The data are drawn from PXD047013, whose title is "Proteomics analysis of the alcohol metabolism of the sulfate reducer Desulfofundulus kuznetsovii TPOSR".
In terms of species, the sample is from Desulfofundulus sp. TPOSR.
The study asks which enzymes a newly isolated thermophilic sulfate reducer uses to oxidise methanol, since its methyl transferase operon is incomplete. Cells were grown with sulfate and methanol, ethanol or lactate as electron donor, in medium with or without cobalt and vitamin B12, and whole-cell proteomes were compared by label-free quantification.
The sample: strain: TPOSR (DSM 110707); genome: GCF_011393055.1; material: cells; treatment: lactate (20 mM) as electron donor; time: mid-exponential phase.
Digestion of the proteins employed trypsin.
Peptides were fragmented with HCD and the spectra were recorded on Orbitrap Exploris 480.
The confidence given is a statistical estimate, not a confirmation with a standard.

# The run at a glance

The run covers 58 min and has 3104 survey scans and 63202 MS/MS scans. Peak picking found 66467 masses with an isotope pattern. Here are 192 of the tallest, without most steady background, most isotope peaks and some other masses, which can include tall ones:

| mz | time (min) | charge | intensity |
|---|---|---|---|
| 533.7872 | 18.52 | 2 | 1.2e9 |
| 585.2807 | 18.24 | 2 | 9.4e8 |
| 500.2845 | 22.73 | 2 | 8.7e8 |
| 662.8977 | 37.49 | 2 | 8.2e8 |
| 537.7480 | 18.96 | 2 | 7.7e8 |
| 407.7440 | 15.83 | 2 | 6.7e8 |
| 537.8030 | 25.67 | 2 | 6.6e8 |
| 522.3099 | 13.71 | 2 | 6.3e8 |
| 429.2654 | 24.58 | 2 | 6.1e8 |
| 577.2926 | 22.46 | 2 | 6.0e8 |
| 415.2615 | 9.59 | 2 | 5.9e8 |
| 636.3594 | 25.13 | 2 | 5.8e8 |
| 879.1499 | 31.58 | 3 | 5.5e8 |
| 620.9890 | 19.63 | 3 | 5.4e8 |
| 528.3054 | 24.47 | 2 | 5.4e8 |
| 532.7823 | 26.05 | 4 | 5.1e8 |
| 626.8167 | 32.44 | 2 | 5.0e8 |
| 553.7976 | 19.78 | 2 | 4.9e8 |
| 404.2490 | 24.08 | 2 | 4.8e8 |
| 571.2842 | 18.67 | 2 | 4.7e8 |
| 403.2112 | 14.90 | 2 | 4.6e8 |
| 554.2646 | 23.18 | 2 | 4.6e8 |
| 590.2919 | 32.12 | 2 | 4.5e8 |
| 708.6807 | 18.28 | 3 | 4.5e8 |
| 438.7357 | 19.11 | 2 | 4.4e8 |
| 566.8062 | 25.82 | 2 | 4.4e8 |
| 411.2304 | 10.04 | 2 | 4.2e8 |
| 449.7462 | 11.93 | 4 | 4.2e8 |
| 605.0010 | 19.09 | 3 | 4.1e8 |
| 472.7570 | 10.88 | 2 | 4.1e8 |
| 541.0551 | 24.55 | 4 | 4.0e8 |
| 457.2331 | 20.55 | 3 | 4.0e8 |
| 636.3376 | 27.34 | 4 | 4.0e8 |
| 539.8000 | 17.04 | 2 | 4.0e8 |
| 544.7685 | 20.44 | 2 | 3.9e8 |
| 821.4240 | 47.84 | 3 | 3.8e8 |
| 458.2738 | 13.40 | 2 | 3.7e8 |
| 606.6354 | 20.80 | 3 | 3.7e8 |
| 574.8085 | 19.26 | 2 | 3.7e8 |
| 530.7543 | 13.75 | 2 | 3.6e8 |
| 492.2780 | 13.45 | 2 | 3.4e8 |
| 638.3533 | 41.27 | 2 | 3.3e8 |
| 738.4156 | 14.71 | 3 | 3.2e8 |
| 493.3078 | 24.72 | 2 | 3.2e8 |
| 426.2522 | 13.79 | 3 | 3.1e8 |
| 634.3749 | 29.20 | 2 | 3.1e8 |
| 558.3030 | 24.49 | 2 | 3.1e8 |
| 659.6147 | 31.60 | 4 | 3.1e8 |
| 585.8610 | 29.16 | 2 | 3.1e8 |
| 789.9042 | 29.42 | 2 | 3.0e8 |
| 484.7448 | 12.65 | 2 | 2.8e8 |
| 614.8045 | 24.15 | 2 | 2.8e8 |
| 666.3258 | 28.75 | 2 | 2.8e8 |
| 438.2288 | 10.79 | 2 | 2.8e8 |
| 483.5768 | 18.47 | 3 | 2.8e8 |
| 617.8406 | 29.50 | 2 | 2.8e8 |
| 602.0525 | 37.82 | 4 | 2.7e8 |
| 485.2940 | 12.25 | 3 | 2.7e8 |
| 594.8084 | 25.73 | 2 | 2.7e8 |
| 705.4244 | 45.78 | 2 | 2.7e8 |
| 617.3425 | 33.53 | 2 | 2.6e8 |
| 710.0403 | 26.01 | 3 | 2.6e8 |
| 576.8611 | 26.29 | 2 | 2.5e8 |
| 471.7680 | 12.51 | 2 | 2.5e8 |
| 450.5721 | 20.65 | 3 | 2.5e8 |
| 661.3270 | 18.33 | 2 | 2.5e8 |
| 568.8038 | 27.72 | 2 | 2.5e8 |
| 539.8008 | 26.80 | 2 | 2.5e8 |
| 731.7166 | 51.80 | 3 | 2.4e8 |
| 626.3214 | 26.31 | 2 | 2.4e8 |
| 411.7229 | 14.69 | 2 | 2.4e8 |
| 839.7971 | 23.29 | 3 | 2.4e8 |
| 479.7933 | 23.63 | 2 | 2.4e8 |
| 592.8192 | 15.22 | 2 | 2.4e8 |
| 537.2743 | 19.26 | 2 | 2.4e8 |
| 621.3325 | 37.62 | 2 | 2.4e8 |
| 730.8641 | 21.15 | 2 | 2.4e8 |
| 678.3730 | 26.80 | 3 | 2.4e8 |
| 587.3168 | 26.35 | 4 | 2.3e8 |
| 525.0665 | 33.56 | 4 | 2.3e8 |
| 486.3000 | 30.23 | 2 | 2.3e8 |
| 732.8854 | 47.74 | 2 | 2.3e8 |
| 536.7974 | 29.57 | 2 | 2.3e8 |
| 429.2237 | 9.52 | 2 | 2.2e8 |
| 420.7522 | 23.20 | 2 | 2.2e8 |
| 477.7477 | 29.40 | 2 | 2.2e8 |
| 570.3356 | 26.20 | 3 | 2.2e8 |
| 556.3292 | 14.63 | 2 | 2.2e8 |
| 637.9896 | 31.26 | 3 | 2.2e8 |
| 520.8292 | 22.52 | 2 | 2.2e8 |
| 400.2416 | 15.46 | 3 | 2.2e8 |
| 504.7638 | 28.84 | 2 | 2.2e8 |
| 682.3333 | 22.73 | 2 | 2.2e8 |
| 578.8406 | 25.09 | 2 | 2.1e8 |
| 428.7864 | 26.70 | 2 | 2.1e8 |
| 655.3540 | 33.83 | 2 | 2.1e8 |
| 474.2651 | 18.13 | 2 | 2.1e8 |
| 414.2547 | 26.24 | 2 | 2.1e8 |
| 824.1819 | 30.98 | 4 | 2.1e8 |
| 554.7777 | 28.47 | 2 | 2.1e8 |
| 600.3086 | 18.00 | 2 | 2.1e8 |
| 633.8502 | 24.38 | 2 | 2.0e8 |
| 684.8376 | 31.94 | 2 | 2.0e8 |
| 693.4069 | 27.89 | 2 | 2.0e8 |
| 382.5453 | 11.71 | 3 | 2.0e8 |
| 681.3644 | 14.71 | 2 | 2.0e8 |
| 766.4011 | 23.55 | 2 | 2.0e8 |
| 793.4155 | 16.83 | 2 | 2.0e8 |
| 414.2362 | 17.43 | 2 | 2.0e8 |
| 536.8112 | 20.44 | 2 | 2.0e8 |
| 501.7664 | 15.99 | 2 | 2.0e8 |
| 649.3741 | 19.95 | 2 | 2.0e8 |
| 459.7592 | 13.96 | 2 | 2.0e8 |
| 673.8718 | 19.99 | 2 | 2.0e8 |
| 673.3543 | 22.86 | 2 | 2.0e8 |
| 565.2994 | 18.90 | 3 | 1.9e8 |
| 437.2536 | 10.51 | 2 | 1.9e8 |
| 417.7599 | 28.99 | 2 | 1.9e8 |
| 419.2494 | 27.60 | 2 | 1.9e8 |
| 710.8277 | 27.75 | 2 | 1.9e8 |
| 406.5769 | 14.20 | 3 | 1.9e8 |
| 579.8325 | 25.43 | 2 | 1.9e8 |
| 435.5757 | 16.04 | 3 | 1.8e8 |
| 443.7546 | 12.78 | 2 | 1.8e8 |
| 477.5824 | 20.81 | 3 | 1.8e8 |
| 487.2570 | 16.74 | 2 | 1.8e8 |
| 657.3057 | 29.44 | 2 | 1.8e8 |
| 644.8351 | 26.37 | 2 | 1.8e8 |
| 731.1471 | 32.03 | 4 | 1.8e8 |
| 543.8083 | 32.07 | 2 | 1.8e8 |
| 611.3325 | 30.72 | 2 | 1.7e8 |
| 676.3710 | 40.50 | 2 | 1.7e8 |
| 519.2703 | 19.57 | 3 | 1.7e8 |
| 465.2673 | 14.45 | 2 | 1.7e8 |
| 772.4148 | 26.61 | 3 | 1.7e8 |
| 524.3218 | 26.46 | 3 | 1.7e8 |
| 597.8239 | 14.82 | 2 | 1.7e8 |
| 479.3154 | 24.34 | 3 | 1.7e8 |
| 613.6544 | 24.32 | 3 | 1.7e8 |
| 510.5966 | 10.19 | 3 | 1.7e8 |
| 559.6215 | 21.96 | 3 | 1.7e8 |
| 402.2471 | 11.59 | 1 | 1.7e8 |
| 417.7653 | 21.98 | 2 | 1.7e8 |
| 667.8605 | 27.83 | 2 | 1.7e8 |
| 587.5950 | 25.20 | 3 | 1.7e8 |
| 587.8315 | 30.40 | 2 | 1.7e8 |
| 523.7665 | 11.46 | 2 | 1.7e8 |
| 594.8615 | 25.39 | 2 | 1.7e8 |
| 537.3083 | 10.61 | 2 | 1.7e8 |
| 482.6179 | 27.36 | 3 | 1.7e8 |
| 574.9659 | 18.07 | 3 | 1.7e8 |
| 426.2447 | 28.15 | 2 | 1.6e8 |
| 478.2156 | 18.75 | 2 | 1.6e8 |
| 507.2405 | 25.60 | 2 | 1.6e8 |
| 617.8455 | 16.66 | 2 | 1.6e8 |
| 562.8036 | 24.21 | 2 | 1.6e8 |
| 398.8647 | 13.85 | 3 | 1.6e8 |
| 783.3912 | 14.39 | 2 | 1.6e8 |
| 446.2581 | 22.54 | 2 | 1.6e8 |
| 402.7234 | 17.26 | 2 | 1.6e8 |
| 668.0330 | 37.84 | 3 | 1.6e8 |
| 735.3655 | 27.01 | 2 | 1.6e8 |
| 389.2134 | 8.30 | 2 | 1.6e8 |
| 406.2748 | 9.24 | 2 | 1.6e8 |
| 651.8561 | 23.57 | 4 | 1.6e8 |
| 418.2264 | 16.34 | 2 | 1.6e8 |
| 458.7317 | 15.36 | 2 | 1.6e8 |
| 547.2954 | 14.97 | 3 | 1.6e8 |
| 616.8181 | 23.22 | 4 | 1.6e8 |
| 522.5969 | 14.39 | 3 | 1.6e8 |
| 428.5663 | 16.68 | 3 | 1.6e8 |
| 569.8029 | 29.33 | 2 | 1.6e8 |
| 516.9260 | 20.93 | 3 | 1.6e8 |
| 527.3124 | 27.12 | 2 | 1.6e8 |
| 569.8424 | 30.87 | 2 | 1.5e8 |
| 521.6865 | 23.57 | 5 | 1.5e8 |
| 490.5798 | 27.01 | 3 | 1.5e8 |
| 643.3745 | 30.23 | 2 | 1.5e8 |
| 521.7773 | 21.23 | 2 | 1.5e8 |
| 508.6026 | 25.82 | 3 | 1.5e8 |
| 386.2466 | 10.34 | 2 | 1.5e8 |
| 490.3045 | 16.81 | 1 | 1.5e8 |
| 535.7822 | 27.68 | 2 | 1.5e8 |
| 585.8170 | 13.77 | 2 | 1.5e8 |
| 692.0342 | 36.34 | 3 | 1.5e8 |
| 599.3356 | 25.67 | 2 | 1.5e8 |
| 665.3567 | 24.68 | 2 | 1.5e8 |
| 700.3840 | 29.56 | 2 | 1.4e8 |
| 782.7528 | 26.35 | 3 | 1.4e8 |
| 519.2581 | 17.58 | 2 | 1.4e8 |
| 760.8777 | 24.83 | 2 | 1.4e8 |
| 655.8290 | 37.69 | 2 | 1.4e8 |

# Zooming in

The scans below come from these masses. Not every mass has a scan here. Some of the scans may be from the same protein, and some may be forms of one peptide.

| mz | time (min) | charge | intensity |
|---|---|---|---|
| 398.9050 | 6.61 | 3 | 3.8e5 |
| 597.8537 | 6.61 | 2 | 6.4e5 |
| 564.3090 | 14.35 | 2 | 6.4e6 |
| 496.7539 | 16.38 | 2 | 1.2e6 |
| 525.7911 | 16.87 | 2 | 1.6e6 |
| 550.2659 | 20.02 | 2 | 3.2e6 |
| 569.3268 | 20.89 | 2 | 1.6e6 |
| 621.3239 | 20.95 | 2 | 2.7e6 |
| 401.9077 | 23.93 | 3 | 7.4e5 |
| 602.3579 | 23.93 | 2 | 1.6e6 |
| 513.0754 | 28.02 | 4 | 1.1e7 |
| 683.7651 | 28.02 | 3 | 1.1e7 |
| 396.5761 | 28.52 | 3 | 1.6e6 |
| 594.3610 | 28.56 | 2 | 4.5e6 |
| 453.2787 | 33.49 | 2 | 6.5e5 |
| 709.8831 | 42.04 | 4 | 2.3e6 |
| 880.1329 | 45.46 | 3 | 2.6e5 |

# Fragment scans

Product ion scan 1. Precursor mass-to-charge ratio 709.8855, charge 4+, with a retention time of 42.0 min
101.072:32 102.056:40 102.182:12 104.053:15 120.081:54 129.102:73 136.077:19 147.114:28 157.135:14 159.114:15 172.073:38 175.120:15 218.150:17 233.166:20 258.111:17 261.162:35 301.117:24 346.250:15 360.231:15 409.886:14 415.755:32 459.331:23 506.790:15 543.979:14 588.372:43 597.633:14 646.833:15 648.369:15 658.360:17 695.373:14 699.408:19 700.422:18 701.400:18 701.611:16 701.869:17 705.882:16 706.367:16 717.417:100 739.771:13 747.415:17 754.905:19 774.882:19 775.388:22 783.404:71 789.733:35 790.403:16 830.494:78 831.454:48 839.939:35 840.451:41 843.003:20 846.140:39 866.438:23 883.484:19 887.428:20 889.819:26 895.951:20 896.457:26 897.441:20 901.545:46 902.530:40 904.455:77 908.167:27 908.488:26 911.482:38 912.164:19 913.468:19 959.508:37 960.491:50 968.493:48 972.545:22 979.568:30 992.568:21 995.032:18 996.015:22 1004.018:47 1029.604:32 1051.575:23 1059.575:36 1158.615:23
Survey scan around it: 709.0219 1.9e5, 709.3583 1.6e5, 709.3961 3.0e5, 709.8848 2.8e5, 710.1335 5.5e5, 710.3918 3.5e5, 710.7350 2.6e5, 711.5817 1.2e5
Ions assigned:
- immonium Q, 101.07
- immonium E, 102.06
- immonium F, 120.08
- y1-H2O, 129.10
- y1, 147.11
- b2, 172.07
- y2, 218.15
- int. EQ, 258.11
- b3, 301.12
- y3, 346.25
- y7++, 415.76
- y4, 459.33
- y9-NH3++, 506.79
- y5, 588.37
- y6-H2O, 699.41
- y6, 717.42
- b14-NH3++, 774.88
- b14-NH3++ isotope, 775.39
- b14++, 783.40
- y7, 830.49
- b15++, 839.94
- y22+++, 846.14
- b16-NH3++, 895.95
- b16-NH3++ isotope, 896.46
- y8, 901.55
- b16++, 904.46
- y24+++, 908.17
- b17++, 968.49
- b18++, 1004.02
- y9, 1029.60
- y10, 1158.62
Hits:
  NGEGIQHIAFRVENLEQALEELKAK, probability 99%

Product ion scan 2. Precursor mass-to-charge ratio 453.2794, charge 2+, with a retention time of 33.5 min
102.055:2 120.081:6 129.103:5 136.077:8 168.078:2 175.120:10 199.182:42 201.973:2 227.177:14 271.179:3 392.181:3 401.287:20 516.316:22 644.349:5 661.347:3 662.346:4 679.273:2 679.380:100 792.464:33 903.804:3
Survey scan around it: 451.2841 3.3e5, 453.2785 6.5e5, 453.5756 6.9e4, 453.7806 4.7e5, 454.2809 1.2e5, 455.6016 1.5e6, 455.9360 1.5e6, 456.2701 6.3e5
Ions assigned:
- immonium Y, 136.08
- y1, 175.12
- a2, 199.18
- b2, 227.18
- y2-NH3, 271.18
- int. LYD, 392.18
- y3, 401.29
- y4, 516.32
- y5, 679.38
- y6, 792.46
Hits:
  ILYDLLR, probability 95%

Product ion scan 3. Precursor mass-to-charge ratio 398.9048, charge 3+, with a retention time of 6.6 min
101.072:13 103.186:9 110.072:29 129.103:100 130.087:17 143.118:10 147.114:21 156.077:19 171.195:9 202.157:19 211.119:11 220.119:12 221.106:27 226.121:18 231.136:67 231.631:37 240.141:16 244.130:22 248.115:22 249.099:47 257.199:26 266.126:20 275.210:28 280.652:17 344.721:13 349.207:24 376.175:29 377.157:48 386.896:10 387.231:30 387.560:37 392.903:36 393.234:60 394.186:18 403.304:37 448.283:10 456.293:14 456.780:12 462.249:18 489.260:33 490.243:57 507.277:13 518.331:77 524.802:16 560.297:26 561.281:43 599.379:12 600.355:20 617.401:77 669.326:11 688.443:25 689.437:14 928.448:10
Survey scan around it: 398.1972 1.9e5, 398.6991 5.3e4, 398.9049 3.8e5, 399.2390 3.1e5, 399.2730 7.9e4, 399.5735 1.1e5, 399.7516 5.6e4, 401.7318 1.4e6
Ions assigned:
- a1, 101.07
- immonium H, 110.07
- y1-H2O, 129.10
- y1-NH3, 130.09
- y1, 147.11
- y3++, 202.16
- int. DK, 244.13
- b2-H2O, 248.12
- b2-NH3, 249.10
- y2-H2O, 257.20
- b2, 266.13
- y2, 275.21
- b5-H2O++, 280.65
- y6++, 344.72
- b3-H2O, 376.18
- b3-NH3, 377.16
- precursor-H2O+++, 392.90
- precursor-NH3+++, 393.23
- b3, 394.19
- y3, 403.30
- y8-H2O++, 456.29
- y8-NH3++, 456.78
- b4-H2O, 489.26
- b4-NH3, 490.24
- b4, 507.28
- y4, 518.33
- b9++, 524.80
- b5-H2O, 560.30
- b5-NH3, 561.28
- y5, 617.40
- y6, 688.44
Hits:
  QHQIAVDKKK, probability 99%

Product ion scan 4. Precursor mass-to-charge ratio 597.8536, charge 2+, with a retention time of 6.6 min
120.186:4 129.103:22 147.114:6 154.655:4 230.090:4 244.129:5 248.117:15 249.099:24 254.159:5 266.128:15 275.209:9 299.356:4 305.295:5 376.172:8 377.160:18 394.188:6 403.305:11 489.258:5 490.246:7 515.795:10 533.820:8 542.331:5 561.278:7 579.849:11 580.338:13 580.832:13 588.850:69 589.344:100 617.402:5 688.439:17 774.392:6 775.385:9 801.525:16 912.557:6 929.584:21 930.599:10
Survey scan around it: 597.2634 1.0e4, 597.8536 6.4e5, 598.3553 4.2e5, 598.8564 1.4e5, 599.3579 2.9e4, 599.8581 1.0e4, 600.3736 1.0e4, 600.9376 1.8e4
The same neutral mass as scan 3, at another charge and at about the same time. Recurring here: that scan's b2, b3, y1, y2, y3, y5 and y6.
Ions assigned:
- y1-H2O, 129.10
- y1, 147.11
- int. DK, 244.13
- b2-H2O, 248.12
- b2-NH3, 249.10
- b2, 266.13
- y2, 275.21
- b3-H2O, 376.17
- b3-NH3, 377.16
- b3, 394.19
- y3, 403.31
- b4-H2O, 489.26
- b4-NH3, 490.25
- b9-H2O++, 515.80
- y9++, 533.82
- b5-NH3, 561.28
- precursor-H2O++, 588.85
- precursor-NH3++, 589.34
- y5, 617.40
- y6, 688.44
- b7-H2O, 774.39
- b7-NH3, 775.39
- y7, 801.53
- y8-NH3, 912.56
- y8, 929.58
Hits:
  QHQIAVDKKK, probability 99%

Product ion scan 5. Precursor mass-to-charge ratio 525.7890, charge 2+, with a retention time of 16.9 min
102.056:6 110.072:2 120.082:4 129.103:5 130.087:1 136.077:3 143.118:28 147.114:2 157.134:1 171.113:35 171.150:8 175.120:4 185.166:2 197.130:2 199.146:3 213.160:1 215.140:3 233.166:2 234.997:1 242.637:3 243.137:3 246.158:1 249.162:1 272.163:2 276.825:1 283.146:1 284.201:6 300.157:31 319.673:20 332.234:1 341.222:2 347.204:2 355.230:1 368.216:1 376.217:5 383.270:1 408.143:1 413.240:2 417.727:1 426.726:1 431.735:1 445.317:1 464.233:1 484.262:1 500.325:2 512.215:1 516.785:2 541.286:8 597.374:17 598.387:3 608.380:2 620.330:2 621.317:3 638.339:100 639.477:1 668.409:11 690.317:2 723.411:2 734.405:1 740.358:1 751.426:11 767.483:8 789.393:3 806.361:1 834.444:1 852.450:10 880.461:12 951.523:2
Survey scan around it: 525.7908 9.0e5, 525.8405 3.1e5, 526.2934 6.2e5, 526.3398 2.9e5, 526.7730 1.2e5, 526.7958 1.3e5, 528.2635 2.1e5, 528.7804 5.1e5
Ions assigned:
- immonium E, 102.06
- immonium H, 110.07
- a2, 143.12
- b2, 171.11
- y1, 175.12
- int. LE-CO, 215.14
- int. LE, 243.14
- y2, 246.16
- a3, 272.16
- b3, 300.16
- y6++, 319.67
- y3, 347.20
- y7++, 376.22
- b4, 413.24
- y8-H2O++, 431.74
- y4, 484.26
- precursor-H2O++, 516.79
- y5, 541.29
- y6-H2O, 620.33
- y6-NH3, 621.32
- y6, 638.34
- y7-NH3, 734.41
- y7, 751.43
- y8, 880.46
Hits:
  GLELPGHTAR, probability 99%

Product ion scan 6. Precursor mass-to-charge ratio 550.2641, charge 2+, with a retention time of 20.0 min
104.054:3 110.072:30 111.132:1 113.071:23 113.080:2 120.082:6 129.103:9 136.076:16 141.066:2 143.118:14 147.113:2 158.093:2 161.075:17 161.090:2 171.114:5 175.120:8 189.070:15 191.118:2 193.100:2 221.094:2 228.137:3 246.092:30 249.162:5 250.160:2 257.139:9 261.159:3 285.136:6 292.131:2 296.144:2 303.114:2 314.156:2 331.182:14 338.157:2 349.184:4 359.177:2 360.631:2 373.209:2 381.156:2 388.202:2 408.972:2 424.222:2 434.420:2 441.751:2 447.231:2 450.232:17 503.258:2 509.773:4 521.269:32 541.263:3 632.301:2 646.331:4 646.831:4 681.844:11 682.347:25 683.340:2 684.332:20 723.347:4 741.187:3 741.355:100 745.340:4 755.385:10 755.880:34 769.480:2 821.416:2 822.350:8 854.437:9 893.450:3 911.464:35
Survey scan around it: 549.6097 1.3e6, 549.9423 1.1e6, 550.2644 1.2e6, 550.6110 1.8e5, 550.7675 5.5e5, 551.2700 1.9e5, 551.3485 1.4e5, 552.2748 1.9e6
Ions assigned:
- immonium M, 104.05
- immonium Y, 136.08
- int. GL-CO, 143.12
- y1-NH3, 158.09
- a2, 161.08
- int. GL, 171.11
- y1, 175.12
- b2, 189.07
- int. GY-CO, 193.10
- int. GY, 221.09
- int. GLG, 228.14
- b3, 246.09
- int. GYA, 292.13
- a4, 331.18
- y3, 349.18
- b4, 359.18
- y9-H2O++, 447.23
- y4, 450.23
- y5-H2O, 503.26
- y5, 521.27
- precursor-H2O++, 541.26
- y6, 684.33
- y7-H2O, 723.35
- y7, 741.36
- y8, 854.44
- y9-H2O, 893.45
- y9, 911.46
Hits:
  GMGLGYATSSR, probability 99%

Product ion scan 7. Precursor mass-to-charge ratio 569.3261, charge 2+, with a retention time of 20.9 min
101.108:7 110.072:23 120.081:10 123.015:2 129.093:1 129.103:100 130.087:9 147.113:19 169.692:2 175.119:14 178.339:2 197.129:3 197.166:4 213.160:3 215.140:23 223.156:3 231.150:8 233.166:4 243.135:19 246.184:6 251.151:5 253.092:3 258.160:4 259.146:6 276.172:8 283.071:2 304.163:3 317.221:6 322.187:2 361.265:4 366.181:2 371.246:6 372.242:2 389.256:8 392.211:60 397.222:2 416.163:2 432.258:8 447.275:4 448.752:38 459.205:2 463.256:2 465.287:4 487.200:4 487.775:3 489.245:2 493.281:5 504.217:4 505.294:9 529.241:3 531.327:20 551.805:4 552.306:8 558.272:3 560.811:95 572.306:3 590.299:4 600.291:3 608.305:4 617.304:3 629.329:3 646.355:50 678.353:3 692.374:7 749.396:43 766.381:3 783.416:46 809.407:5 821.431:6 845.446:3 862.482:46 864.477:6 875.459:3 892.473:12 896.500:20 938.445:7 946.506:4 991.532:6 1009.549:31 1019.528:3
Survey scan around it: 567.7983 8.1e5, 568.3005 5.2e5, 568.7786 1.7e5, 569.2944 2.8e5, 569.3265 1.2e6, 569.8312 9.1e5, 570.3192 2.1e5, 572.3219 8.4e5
Ions assigned:
- a1, 101.11
- immonium F, 120.08
- y1-H2O, 129.10
- y1-NH3, 130.09
- y1, 147.11
- y2, 246.18
- b2-H2O, 258.16
- b2-NH3, 259.15
- b2, 276.17
- y3, 317.22
- a3, 361.27
- b3-H2O, 371.25
- b3, 389.26
- precursor-NH3++, 560.81
- y7, 692.37
- y8, 749.40
- b8, 821.43
- y9-NH3, 845.45
- y9, 862.48
- a9, 864.48
- b9, 892.47
- b10, 991.53
- y10, 1009.55
Hits:
  KFIGGNGFAVK, probability 80%
  KFLGGNGFAVK, probability 15%
Mass alone cannot separate the I and L versions.

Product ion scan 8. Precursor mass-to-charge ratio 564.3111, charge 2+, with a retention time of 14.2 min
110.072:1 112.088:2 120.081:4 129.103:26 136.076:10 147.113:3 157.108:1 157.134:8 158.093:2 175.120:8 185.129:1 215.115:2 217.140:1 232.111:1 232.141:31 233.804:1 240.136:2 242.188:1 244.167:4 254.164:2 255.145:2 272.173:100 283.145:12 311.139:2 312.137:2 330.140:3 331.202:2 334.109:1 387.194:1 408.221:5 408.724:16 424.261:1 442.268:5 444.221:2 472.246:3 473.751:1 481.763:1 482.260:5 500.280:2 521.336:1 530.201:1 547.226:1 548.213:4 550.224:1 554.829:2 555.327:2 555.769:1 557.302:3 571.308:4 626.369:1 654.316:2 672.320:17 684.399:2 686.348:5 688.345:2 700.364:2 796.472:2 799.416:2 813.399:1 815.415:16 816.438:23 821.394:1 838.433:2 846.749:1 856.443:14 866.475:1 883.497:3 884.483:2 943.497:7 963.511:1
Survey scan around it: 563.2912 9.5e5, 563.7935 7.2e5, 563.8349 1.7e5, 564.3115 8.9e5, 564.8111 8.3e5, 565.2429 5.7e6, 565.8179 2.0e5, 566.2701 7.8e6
Ions assigned:
- immonium R-NH3, 112.09
- y1-H2O, 157.11
- a2, 157.13
- y1-NH3, 158.09
- y1, 175.12
- b2, 185.13
- int. IK, 242.19
- y2-NH3, 255.15
- y2, 272.17
- y3, 387.19
- b4-H2O, 424.26
- b4, 442.27
- y4, 444.22
- y8++, 472.25
- y5, 557.30
- b5, 571.31
- b6, 684.40
- y6, 686.35
- b8-H2O, 838.43
- b8, 856.44
- y8, 943.50
Hits:
  AIKEELGDPR, probability 99%

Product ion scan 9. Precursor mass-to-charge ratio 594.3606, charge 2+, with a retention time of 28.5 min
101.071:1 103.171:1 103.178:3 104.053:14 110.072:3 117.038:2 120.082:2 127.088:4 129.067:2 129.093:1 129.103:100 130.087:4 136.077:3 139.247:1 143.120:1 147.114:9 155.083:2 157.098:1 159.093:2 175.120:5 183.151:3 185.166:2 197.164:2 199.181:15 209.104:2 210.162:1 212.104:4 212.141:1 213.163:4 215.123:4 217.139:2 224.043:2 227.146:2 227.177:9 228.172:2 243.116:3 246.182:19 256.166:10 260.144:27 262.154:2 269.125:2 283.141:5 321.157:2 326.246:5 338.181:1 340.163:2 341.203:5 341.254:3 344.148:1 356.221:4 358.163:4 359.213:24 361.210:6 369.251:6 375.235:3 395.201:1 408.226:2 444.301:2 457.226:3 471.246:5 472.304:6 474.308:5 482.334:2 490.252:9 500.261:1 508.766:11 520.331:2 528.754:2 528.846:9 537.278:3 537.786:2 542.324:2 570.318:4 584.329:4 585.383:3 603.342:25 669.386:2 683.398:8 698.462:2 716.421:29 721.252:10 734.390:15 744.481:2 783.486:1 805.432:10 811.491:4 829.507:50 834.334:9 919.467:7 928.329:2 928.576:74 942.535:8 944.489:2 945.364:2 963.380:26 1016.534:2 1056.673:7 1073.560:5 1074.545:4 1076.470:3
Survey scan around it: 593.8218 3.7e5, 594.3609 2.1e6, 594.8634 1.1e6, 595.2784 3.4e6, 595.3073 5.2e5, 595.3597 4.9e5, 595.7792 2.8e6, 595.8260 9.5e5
Ions assigned:
- immonium M, 104.05
- y1-H2O, 129.10
- y1-NH3, 130.09
- y1, 147.11
- int. VI-CO, 185.17
- int. IL-CO, 199.18
- int. VI, 213.16
- int. IL, 227.18
- y2-H2O, 228.17
- b2-NH3, 243.12
- y2, 246.18
- b2, 260.14
- int. VIL, 326.25
- b3-H2O, 341.20
- int. KVI, 341.25
- int. EDV, 344.15
- int. LLE, 356.22
- int. LED, 358.16
- b3, 359.21
- y3, 361.21
- int. LLED, 471.25
- y4, 490.25
- y9-NH3++, 520.33
- b5, 585.38
- y5, 603.34
- b6, 698.46
- y6, 716.42
- y7-H2O, 811.49
- y7, 829.51
- y8, 928.58
- b8, 942.54
- y9, 1056.67
Hits:
  MKVILLEDVK, probability 99%

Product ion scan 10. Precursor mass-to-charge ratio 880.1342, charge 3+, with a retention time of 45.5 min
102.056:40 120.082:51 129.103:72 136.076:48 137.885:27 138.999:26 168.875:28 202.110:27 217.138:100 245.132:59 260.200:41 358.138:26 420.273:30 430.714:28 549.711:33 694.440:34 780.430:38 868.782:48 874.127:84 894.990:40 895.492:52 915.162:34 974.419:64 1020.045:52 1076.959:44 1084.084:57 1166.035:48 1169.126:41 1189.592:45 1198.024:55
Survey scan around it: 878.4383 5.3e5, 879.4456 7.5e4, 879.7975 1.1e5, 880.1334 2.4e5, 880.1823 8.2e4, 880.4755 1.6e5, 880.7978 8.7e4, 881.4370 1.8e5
Ions assigned:
- immonium E, 102.06
- immonium F, 120.08
- y1-H2O, 129.10
- y2, 260.20
- b4, 358.14
- precursor-NH3+++, 874.13
- y15++, 894.99
- y15++ isotope, 895.49
- y17++, 1020.05
- y18++, 1084.08
- y20++, 1169.13
- b21++, 1189.59
Hits:
  NGEGIQHIAFRVENLEQALEELK isolated at M+1, probability 90%

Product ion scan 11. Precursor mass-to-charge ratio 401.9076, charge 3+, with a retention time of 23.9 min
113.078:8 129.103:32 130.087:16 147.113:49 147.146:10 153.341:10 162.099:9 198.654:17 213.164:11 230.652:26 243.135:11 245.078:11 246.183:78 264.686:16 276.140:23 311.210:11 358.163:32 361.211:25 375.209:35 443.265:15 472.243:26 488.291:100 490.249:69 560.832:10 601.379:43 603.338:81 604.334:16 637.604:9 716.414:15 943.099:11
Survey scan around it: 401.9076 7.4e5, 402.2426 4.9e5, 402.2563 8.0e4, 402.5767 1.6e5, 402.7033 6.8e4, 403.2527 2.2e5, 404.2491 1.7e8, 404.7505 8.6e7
Relative to scan 9, the neutral mass is about 15.99 Da heavier. The peaks in common include scan 9's y1, y2, y3, y4, y5 and y6. Shifted by that mass: that scan's b2 to 276.14, b3 to 375.21, b5 to 601.38.
Ions assigned:
- y1-H2O, 129.10
- y1-NH3, 130.09
- y1, 147.11
- int. LE, 243.14
- int. ED, 245.08
- y2, 246.18
- b2, 276.14
- b3-CH4SO, 311.21
- int. LED, 358.16
- y3, 361.21
- b3, 375.21
- y4-H2O, 472.24
- b4, 488.29
- y4, 490.25
- b5, 601.38
- y5, 603.34
- y6, 716.41
Hits:
  M[+15.9949]KVILLEDVK, probability 99%

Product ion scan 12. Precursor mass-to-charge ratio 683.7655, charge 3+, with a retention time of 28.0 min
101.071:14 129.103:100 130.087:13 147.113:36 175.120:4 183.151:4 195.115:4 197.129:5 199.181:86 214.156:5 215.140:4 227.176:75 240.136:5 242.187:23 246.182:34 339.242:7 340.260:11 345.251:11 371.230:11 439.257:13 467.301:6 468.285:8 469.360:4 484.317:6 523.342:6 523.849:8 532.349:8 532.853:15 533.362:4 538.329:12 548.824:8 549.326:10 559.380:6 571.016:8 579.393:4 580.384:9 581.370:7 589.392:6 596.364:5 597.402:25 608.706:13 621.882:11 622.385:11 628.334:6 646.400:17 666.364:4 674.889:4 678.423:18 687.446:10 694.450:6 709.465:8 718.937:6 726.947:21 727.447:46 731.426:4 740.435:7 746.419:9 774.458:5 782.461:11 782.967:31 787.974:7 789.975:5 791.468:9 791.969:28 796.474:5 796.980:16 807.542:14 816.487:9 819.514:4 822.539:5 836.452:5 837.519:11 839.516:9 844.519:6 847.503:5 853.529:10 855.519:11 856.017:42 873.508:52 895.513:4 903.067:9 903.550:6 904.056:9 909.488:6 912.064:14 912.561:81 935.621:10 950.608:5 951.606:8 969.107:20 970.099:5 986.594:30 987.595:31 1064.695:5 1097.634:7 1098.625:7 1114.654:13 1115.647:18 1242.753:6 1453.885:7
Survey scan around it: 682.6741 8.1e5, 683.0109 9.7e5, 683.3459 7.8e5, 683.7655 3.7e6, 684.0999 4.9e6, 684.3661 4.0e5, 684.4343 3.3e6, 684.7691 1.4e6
Ions assigned:
- immonium Q, 101.07
- y1-H2O, 129.10
- y1-NH3, 130.09
- y1, 147.11
- int. TL-H2O, 197.13
- a2, 199.18
- int. TL, 215.14
- b2, 227.18
- int. LK, 242.19
- y2, 246.18
- int. PIK, 339.24
- b3, 340.26
- y3, 345.25
- int. LKE, 371.23
- int. PIKQ, 467.30
- int. LKEP, 468.29
- int. LLKE, 484.32
- b9-H2O++, 523.34
- b9-H2O++ isotope, 523.85
- b9++, 532.35
- y10-H2O++, 548.82
- y10-NH3++, 549.33
- y5, 559.38
- b5-H2O, 579.39
- b10-NH3++, 580.38
- b5, 597.40
- y11++, 621.88
- y11++ isotope, 622.39
- y12++, 678.42
- y6, 687.45
- b6, 694.45
- y13++, 726.95
- y14-H2O++, 782.46
- y14-NH3++, 782.97
- b14-NH3++, 787.97
- y14++, 791.47
- b14++, 796.47
- b7, 807.54
- y7, 816.49
- b15-NH3++, 844.52
- y15++, 855.52
- y8, 873.51
- y16-H2O++, 903.07
- y16-NH3++, 903.55
- y16-NH3++ isotope, 904.06
- y16++, 912.06
- b8, 935.62
- y9, 986.59
- y9 isotope, 987.60
- y10-NH3, 1097.63
- y10, 1114.65
- y11, 1242.75
Hits:
  ILLKEPIKQLGEQTLVVK, probability 99%

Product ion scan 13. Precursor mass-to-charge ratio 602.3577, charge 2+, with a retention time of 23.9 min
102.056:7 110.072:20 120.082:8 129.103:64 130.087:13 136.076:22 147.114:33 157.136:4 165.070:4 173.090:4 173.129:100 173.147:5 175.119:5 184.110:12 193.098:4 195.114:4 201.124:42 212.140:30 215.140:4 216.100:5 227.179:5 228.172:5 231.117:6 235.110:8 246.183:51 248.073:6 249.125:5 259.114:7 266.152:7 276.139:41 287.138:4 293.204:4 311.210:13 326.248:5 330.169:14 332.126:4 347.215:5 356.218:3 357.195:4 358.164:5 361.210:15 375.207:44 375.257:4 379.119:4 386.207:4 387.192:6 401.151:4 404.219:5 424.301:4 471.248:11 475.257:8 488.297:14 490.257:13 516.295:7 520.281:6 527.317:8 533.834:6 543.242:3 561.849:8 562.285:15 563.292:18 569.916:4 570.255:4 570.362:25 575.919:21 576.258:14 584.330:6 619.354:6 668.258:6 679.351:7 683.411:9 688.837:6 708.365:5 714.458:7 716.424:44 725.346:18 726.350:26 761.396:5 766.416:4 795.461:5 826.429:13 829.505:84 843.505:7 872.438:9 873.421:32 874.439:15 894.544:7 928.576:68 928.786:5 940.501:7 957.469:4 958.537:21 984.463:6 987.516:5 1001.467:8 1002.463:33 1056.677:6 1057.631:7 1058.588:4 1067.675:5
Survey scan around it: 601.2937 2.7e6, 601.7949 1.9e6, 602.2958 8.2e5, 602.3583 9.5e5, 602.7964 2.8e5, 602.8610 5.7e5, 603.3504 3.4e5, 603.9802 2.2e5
Same neutral mass as scan 11, at another charge and at about the same time. The peaks in common include scan 11's b2, b3, b4, y1, y2, y3, y4 and y6.
Ions assigned:
- immonium E, 102.06
- y1-H2O, 129.10
- y1-NH3, 130.09
- y1, 147.11
- b2-CH4SO, 212.14
- y2-H2O, 228.17
- y2, 246.18
- b2-NH3, 259.11
- b2, 276.14
- b3-CH4SO, 311.21
- int. VIL, 326.25
- a3, 347.22
- int. LLE, 356.22
- b3-H2O, 357.20
- int. LED, 358.16
- y3, 361.21
- b3, 375.21
- b8-NH3++, 471.25
- b4, 488.30
- y4, 490.26
- precursor-CH4SO++, 570.36
- b6, 714.46
- y6, 716.42
- y7, 829.51
- b7, 843.51
- y8, 928.58
- b8, 958.54
- y9, 1056.68
Hits:
  M[+15.9949]KVILLEDVK, probability 99%

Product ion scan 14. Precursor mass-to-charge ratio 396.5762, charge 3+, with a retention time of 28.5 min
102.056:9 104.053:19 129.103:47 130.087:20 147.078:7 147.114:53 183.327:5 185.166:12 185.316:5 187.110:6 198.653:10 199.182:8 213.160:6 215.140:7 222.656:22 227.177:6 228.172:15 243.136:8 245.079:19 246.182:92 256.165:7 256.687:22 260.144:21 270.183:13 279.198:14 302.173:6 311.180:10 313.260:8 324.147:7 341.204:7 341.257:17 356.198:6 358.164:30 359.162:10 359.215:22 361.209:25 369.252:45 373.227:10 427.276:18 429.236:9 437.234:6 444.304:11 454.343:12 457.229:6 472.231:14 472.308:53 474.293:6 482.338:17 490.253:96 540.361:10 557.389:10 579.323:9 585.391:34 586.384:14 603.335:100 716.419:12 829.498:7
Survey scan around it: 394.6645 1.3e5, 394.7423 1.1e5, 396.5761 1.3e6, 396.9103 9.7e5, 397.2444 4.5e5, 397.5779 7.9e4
Same neutral mass as scan 9, in a different charge state and at about the same time. The peaks in common include scan 9's b5, y1, y2, y3, y4, y5, y6 and y7.
Ions assigned:
- immonium E, 102.06
- immonium M, 104.05
- y1-H2O, 129.10
- y1-NH3, 130.09
- y1, 147.11
- int. VI-CO, 185.17
- int. IL-CO, 199.18
- int. VI, 213.16
- int. LE-CO, 215.14
- int. IL, 227.18
- y2-H2O, 228.17
- int. LE, 243.14
- int. ED, 245.08
- y2, 246.18
- b2, 260.14
- y5++, 302.17
- b3-H2O, 341.20
- int. KVI, 341.26
- int. LED, 358.16
- b3, 359.22
- y3, 361.21
- int. KVIL, 454.34
- int. LEDV, 457.23
- y4, 490.25
- a5, 557.39
- b5, 585.39
- y5, 603.34
- y6, 716.42
- y7, 829.50
Hits:
  MKVILLEDVK, probability 99%

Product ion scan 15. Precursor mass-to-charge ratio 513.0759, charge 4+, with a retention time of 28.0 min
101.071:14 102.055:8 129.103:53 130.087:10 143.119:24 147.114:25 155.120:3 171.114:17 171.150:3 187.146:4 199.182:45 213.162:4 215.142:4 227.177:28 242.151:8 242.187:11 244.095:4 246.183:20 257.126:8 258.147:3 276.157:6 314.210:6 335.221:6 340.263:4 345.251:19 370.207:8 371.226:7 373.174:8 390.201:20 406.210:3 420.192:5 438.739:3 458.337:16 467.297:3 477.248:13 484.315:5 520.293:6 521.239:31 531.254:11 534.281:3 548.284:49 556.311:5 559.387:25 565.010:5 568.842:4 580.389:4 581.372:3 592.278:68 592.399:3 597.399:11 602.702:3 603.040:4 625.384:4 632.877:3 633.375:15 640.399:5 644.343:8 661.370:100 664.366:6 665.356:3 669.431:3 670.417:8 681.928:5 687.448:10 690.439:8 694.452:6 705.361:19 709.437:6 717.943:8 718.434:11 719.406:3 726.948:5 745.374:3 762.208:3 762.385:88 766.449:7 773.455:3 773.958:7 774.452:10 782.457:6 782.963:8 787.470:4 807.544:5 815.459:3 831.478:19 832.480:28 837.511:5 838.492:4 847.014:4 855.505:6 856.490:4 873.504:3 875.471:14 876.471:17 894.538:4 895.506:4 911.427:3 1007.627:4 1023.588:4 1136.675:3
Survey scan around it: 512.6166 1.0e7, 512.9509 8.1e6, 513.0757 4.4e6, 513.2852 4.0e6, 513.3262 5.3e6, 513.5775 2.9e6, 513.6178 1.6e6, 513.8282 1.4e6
The same neutral mass as scan 12, in a different charge state and at about the same time. The peaks in common include that scan's y1, y2, y3, y5, y6, y8, y13++ and y15++.
Ions assigned:
- immonium Q, 101.07
- immonium E, 102.06
- y1-H2O, 129.10
- y1-NH3, 130.09
- y1, 147.11
- a2, 199.18
- b2, 227.18
- y2, 246.18
- int. TLV, 314.21
- y6-H2O++, 335.22
- b3, 340.26
- y3, 345.25
- y4, 458.34
- int. PIKQ, 467.30
- int. LLKE, 484.32
- y5, 559.39
- b10-NH3++, 580.39
- b5, 597.40
- y6-H2O, 669.43
- y6-NH3, 670.42
- b12++, 681.93
- y6, 687.45
- b6, 694.45
- y13-H2O++, 717.94
- y13-NH3++, 718.43
- y13++, 726.95
- y14-H2O++, 782.46
- y14-NH3++, 782.96
- b14-H2O++, 787.47
- b7, 807.54
- y15-NH3++, 847.01
- y15++, 855.51
- y8-NH3, 856.49
- y8, 873.50
Hits:
  ILLKEPIKQLGEQTLVVK, probability 99%
Likely interfering peptide: KYNAAIIGLAMNEK (3+, m/z 512.62): y2 276.16, y3 390.20, b3 406.21, b4 477.25, y4 521.24, b5 548.28, y5 592.28, b6 661.37, y6 705.36, y7 762.39, b7 774.45, b8 831.48, y8 875.47

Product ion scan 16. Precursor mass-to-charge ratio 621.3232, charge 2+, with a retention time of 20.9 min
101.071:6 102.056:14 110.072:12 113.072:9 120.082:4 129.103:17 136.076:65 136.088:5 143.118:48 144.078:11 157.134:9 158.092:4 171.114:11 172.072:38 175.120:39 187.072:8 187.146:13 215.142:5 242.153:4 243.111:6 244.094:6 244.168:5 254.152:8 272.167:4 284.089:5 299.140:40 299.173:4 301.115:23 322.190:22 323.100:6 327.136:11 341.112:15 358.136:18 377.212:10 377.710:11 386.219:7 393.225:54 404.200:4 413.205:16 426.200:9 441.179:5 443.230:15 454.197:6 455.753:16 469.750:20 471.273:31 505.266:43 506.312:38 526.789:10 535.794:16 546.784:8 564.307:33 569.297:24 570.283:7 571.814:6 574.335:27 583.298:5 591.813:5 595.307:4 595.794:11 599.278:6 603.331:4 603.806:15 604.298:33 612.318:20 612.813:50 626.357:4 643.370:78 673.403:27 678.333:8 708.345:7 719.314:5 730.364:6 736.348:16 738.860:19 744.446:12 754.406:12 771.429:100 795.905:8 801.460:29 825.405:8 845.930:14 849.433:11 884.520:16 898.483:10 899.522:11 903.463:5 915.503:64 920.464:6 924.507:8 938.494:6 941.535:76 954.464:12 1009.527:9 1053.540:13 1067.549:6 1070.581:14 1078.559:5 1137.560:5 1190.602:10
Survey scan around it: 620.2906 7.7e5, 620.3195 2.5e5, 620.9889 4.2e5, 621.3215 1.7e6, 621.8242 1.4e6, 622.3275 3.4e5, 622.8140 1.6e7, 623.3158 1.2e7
Ions assigned:
- immonium Q, 101.07
- immonium E, 102.06
- immonium H, 110.07
- immonium F, 120.08
- int. GI-CO, 143.12
- a2, 144.08
- y1-NH3, 158.09
- int. GI, 171.11
- b2, 172.07
- y1, 175.12
- int. GE, 187.07
- int. IQ, 242.15
- int. GEG, 244.09
- b3-NH3, 284.09
- int. GIQ, 299.17
- b3, 301.12
- y2, 322.19
- b4-NH3, 341.11
- b4, 358.14
- y6-NH3++, 377.71
- y6++, 386.22
- y3, 393.23
- b5-NH3, 454.20
- y8++, 471.27
- y4, 506.31
- y9-H2O++, 526.79
- y9++, 535.79
- y10++, 564.31
- b6, 599.28
- precursor-H2O++, 612.32
- precursor-NH3++, 612.81
- y5, 643.37
- a7, 708.35
- b7-NH3, 719.31
- b7, 736.35
- y6-NH3, 754.41
- y6, 771.43
- b8, 849.43
- y7, 884.52
- b9, 920.46
- y8-NH3, 924.51
- y8, 941.54
- y9-NH3, 1053.54
- y9, 1070.58
Hits:
  NGEGIQHIAFR, probability 99%

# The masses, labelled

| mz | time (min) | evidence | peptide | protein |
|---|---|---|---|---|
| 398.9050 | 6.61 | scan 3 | QHQIAVDKKK | rplI |
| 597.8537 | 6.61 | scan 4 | QHQIAVDKKK | rplI |
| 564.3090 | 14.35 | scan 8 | AIKEELGDPR | Aldehyde ferredoxin oxidoreductase (A0A6N7ILA7) |
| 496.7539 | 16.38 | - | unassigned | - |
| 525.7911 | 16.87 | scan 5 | GLELPGHTAR | Aldehyde ferredoxin oxidoreductase (A0A6N7ILA7) |
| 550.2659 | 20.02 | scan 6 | GMGLGYATSSR | Aldehyde ferredoxin oxidoreductase (A0A6N7ILA7) |
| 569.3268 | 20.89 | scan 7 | KFIGGNGFAVK (I or L uncertain) | Aldehyde ferredoxin oxidoreductase (A0A6N7ILA7) |
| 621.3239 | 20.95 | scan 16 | NGEGIQHIAFR | Methylmalonyl-CoA epimerase (A0A1M6BJE1) |
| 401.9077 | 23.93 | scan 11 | M[+15.9949]KVILLEDVK | rplI |
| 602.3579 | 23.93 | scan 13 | M[+15.9949]KVILLEDVK | rplI |
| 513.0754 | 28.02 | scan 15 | ILLKEPIKQLGEQTLVVK | rplI |
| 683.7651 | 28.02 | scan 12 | ILLKEPIKQLGEQTLVVK | rplI |
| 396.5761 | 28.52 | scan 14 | MKVILLEDVK | rplI |
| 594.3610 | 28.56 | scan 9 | MKVILLEDVK | rplI |
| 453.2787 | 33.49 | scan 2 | ILYDLLR | Aldehyde ferredoxin oxidoreductase (A0A6N7ILA7) |
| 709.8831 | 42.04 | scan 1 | NGEGIQHIAFRVENLEQALEELKAK | Methylmalonyl-CoA epimerase (A0A1M6BJE1) |
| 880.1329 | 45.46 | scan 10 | NGEGIQHIAFRVENLEQALEELK isolated at M+1 | Methylmalonyl-CoA epimerase (A0A1M6BJE1) |

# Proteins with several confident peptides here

- Scans 1, 10 and 16: 3 peptides of Methylmalonyl-CoA epimerase (SAMN02745219_00418, A0A1M6BJE1, Desulfofundulus thermosubterraneus). These scans cover residues 74-98 of its 136 residues.
- Scans 2, 5, 6, 7 and 8: 5 peptides of Aldehyde ferredoxin oxidoreductase (GFC01_00380, A0A6N7ILA7, Desulfofundulus thermobenzoicus). These scans cover residues 32-49, 150-159, 428-437 and 441-451 of its 612 residues.
- Scans 3, 4, 9, 11, 12, 13, 14 and 15: 3 peptides of Large ribosomal subunit protein bL9 (rplI, A0A1M6D412, Desulfofundulus thermosubterraneus). These scans cover residues 1-10 and 105-132 of its 149 residues.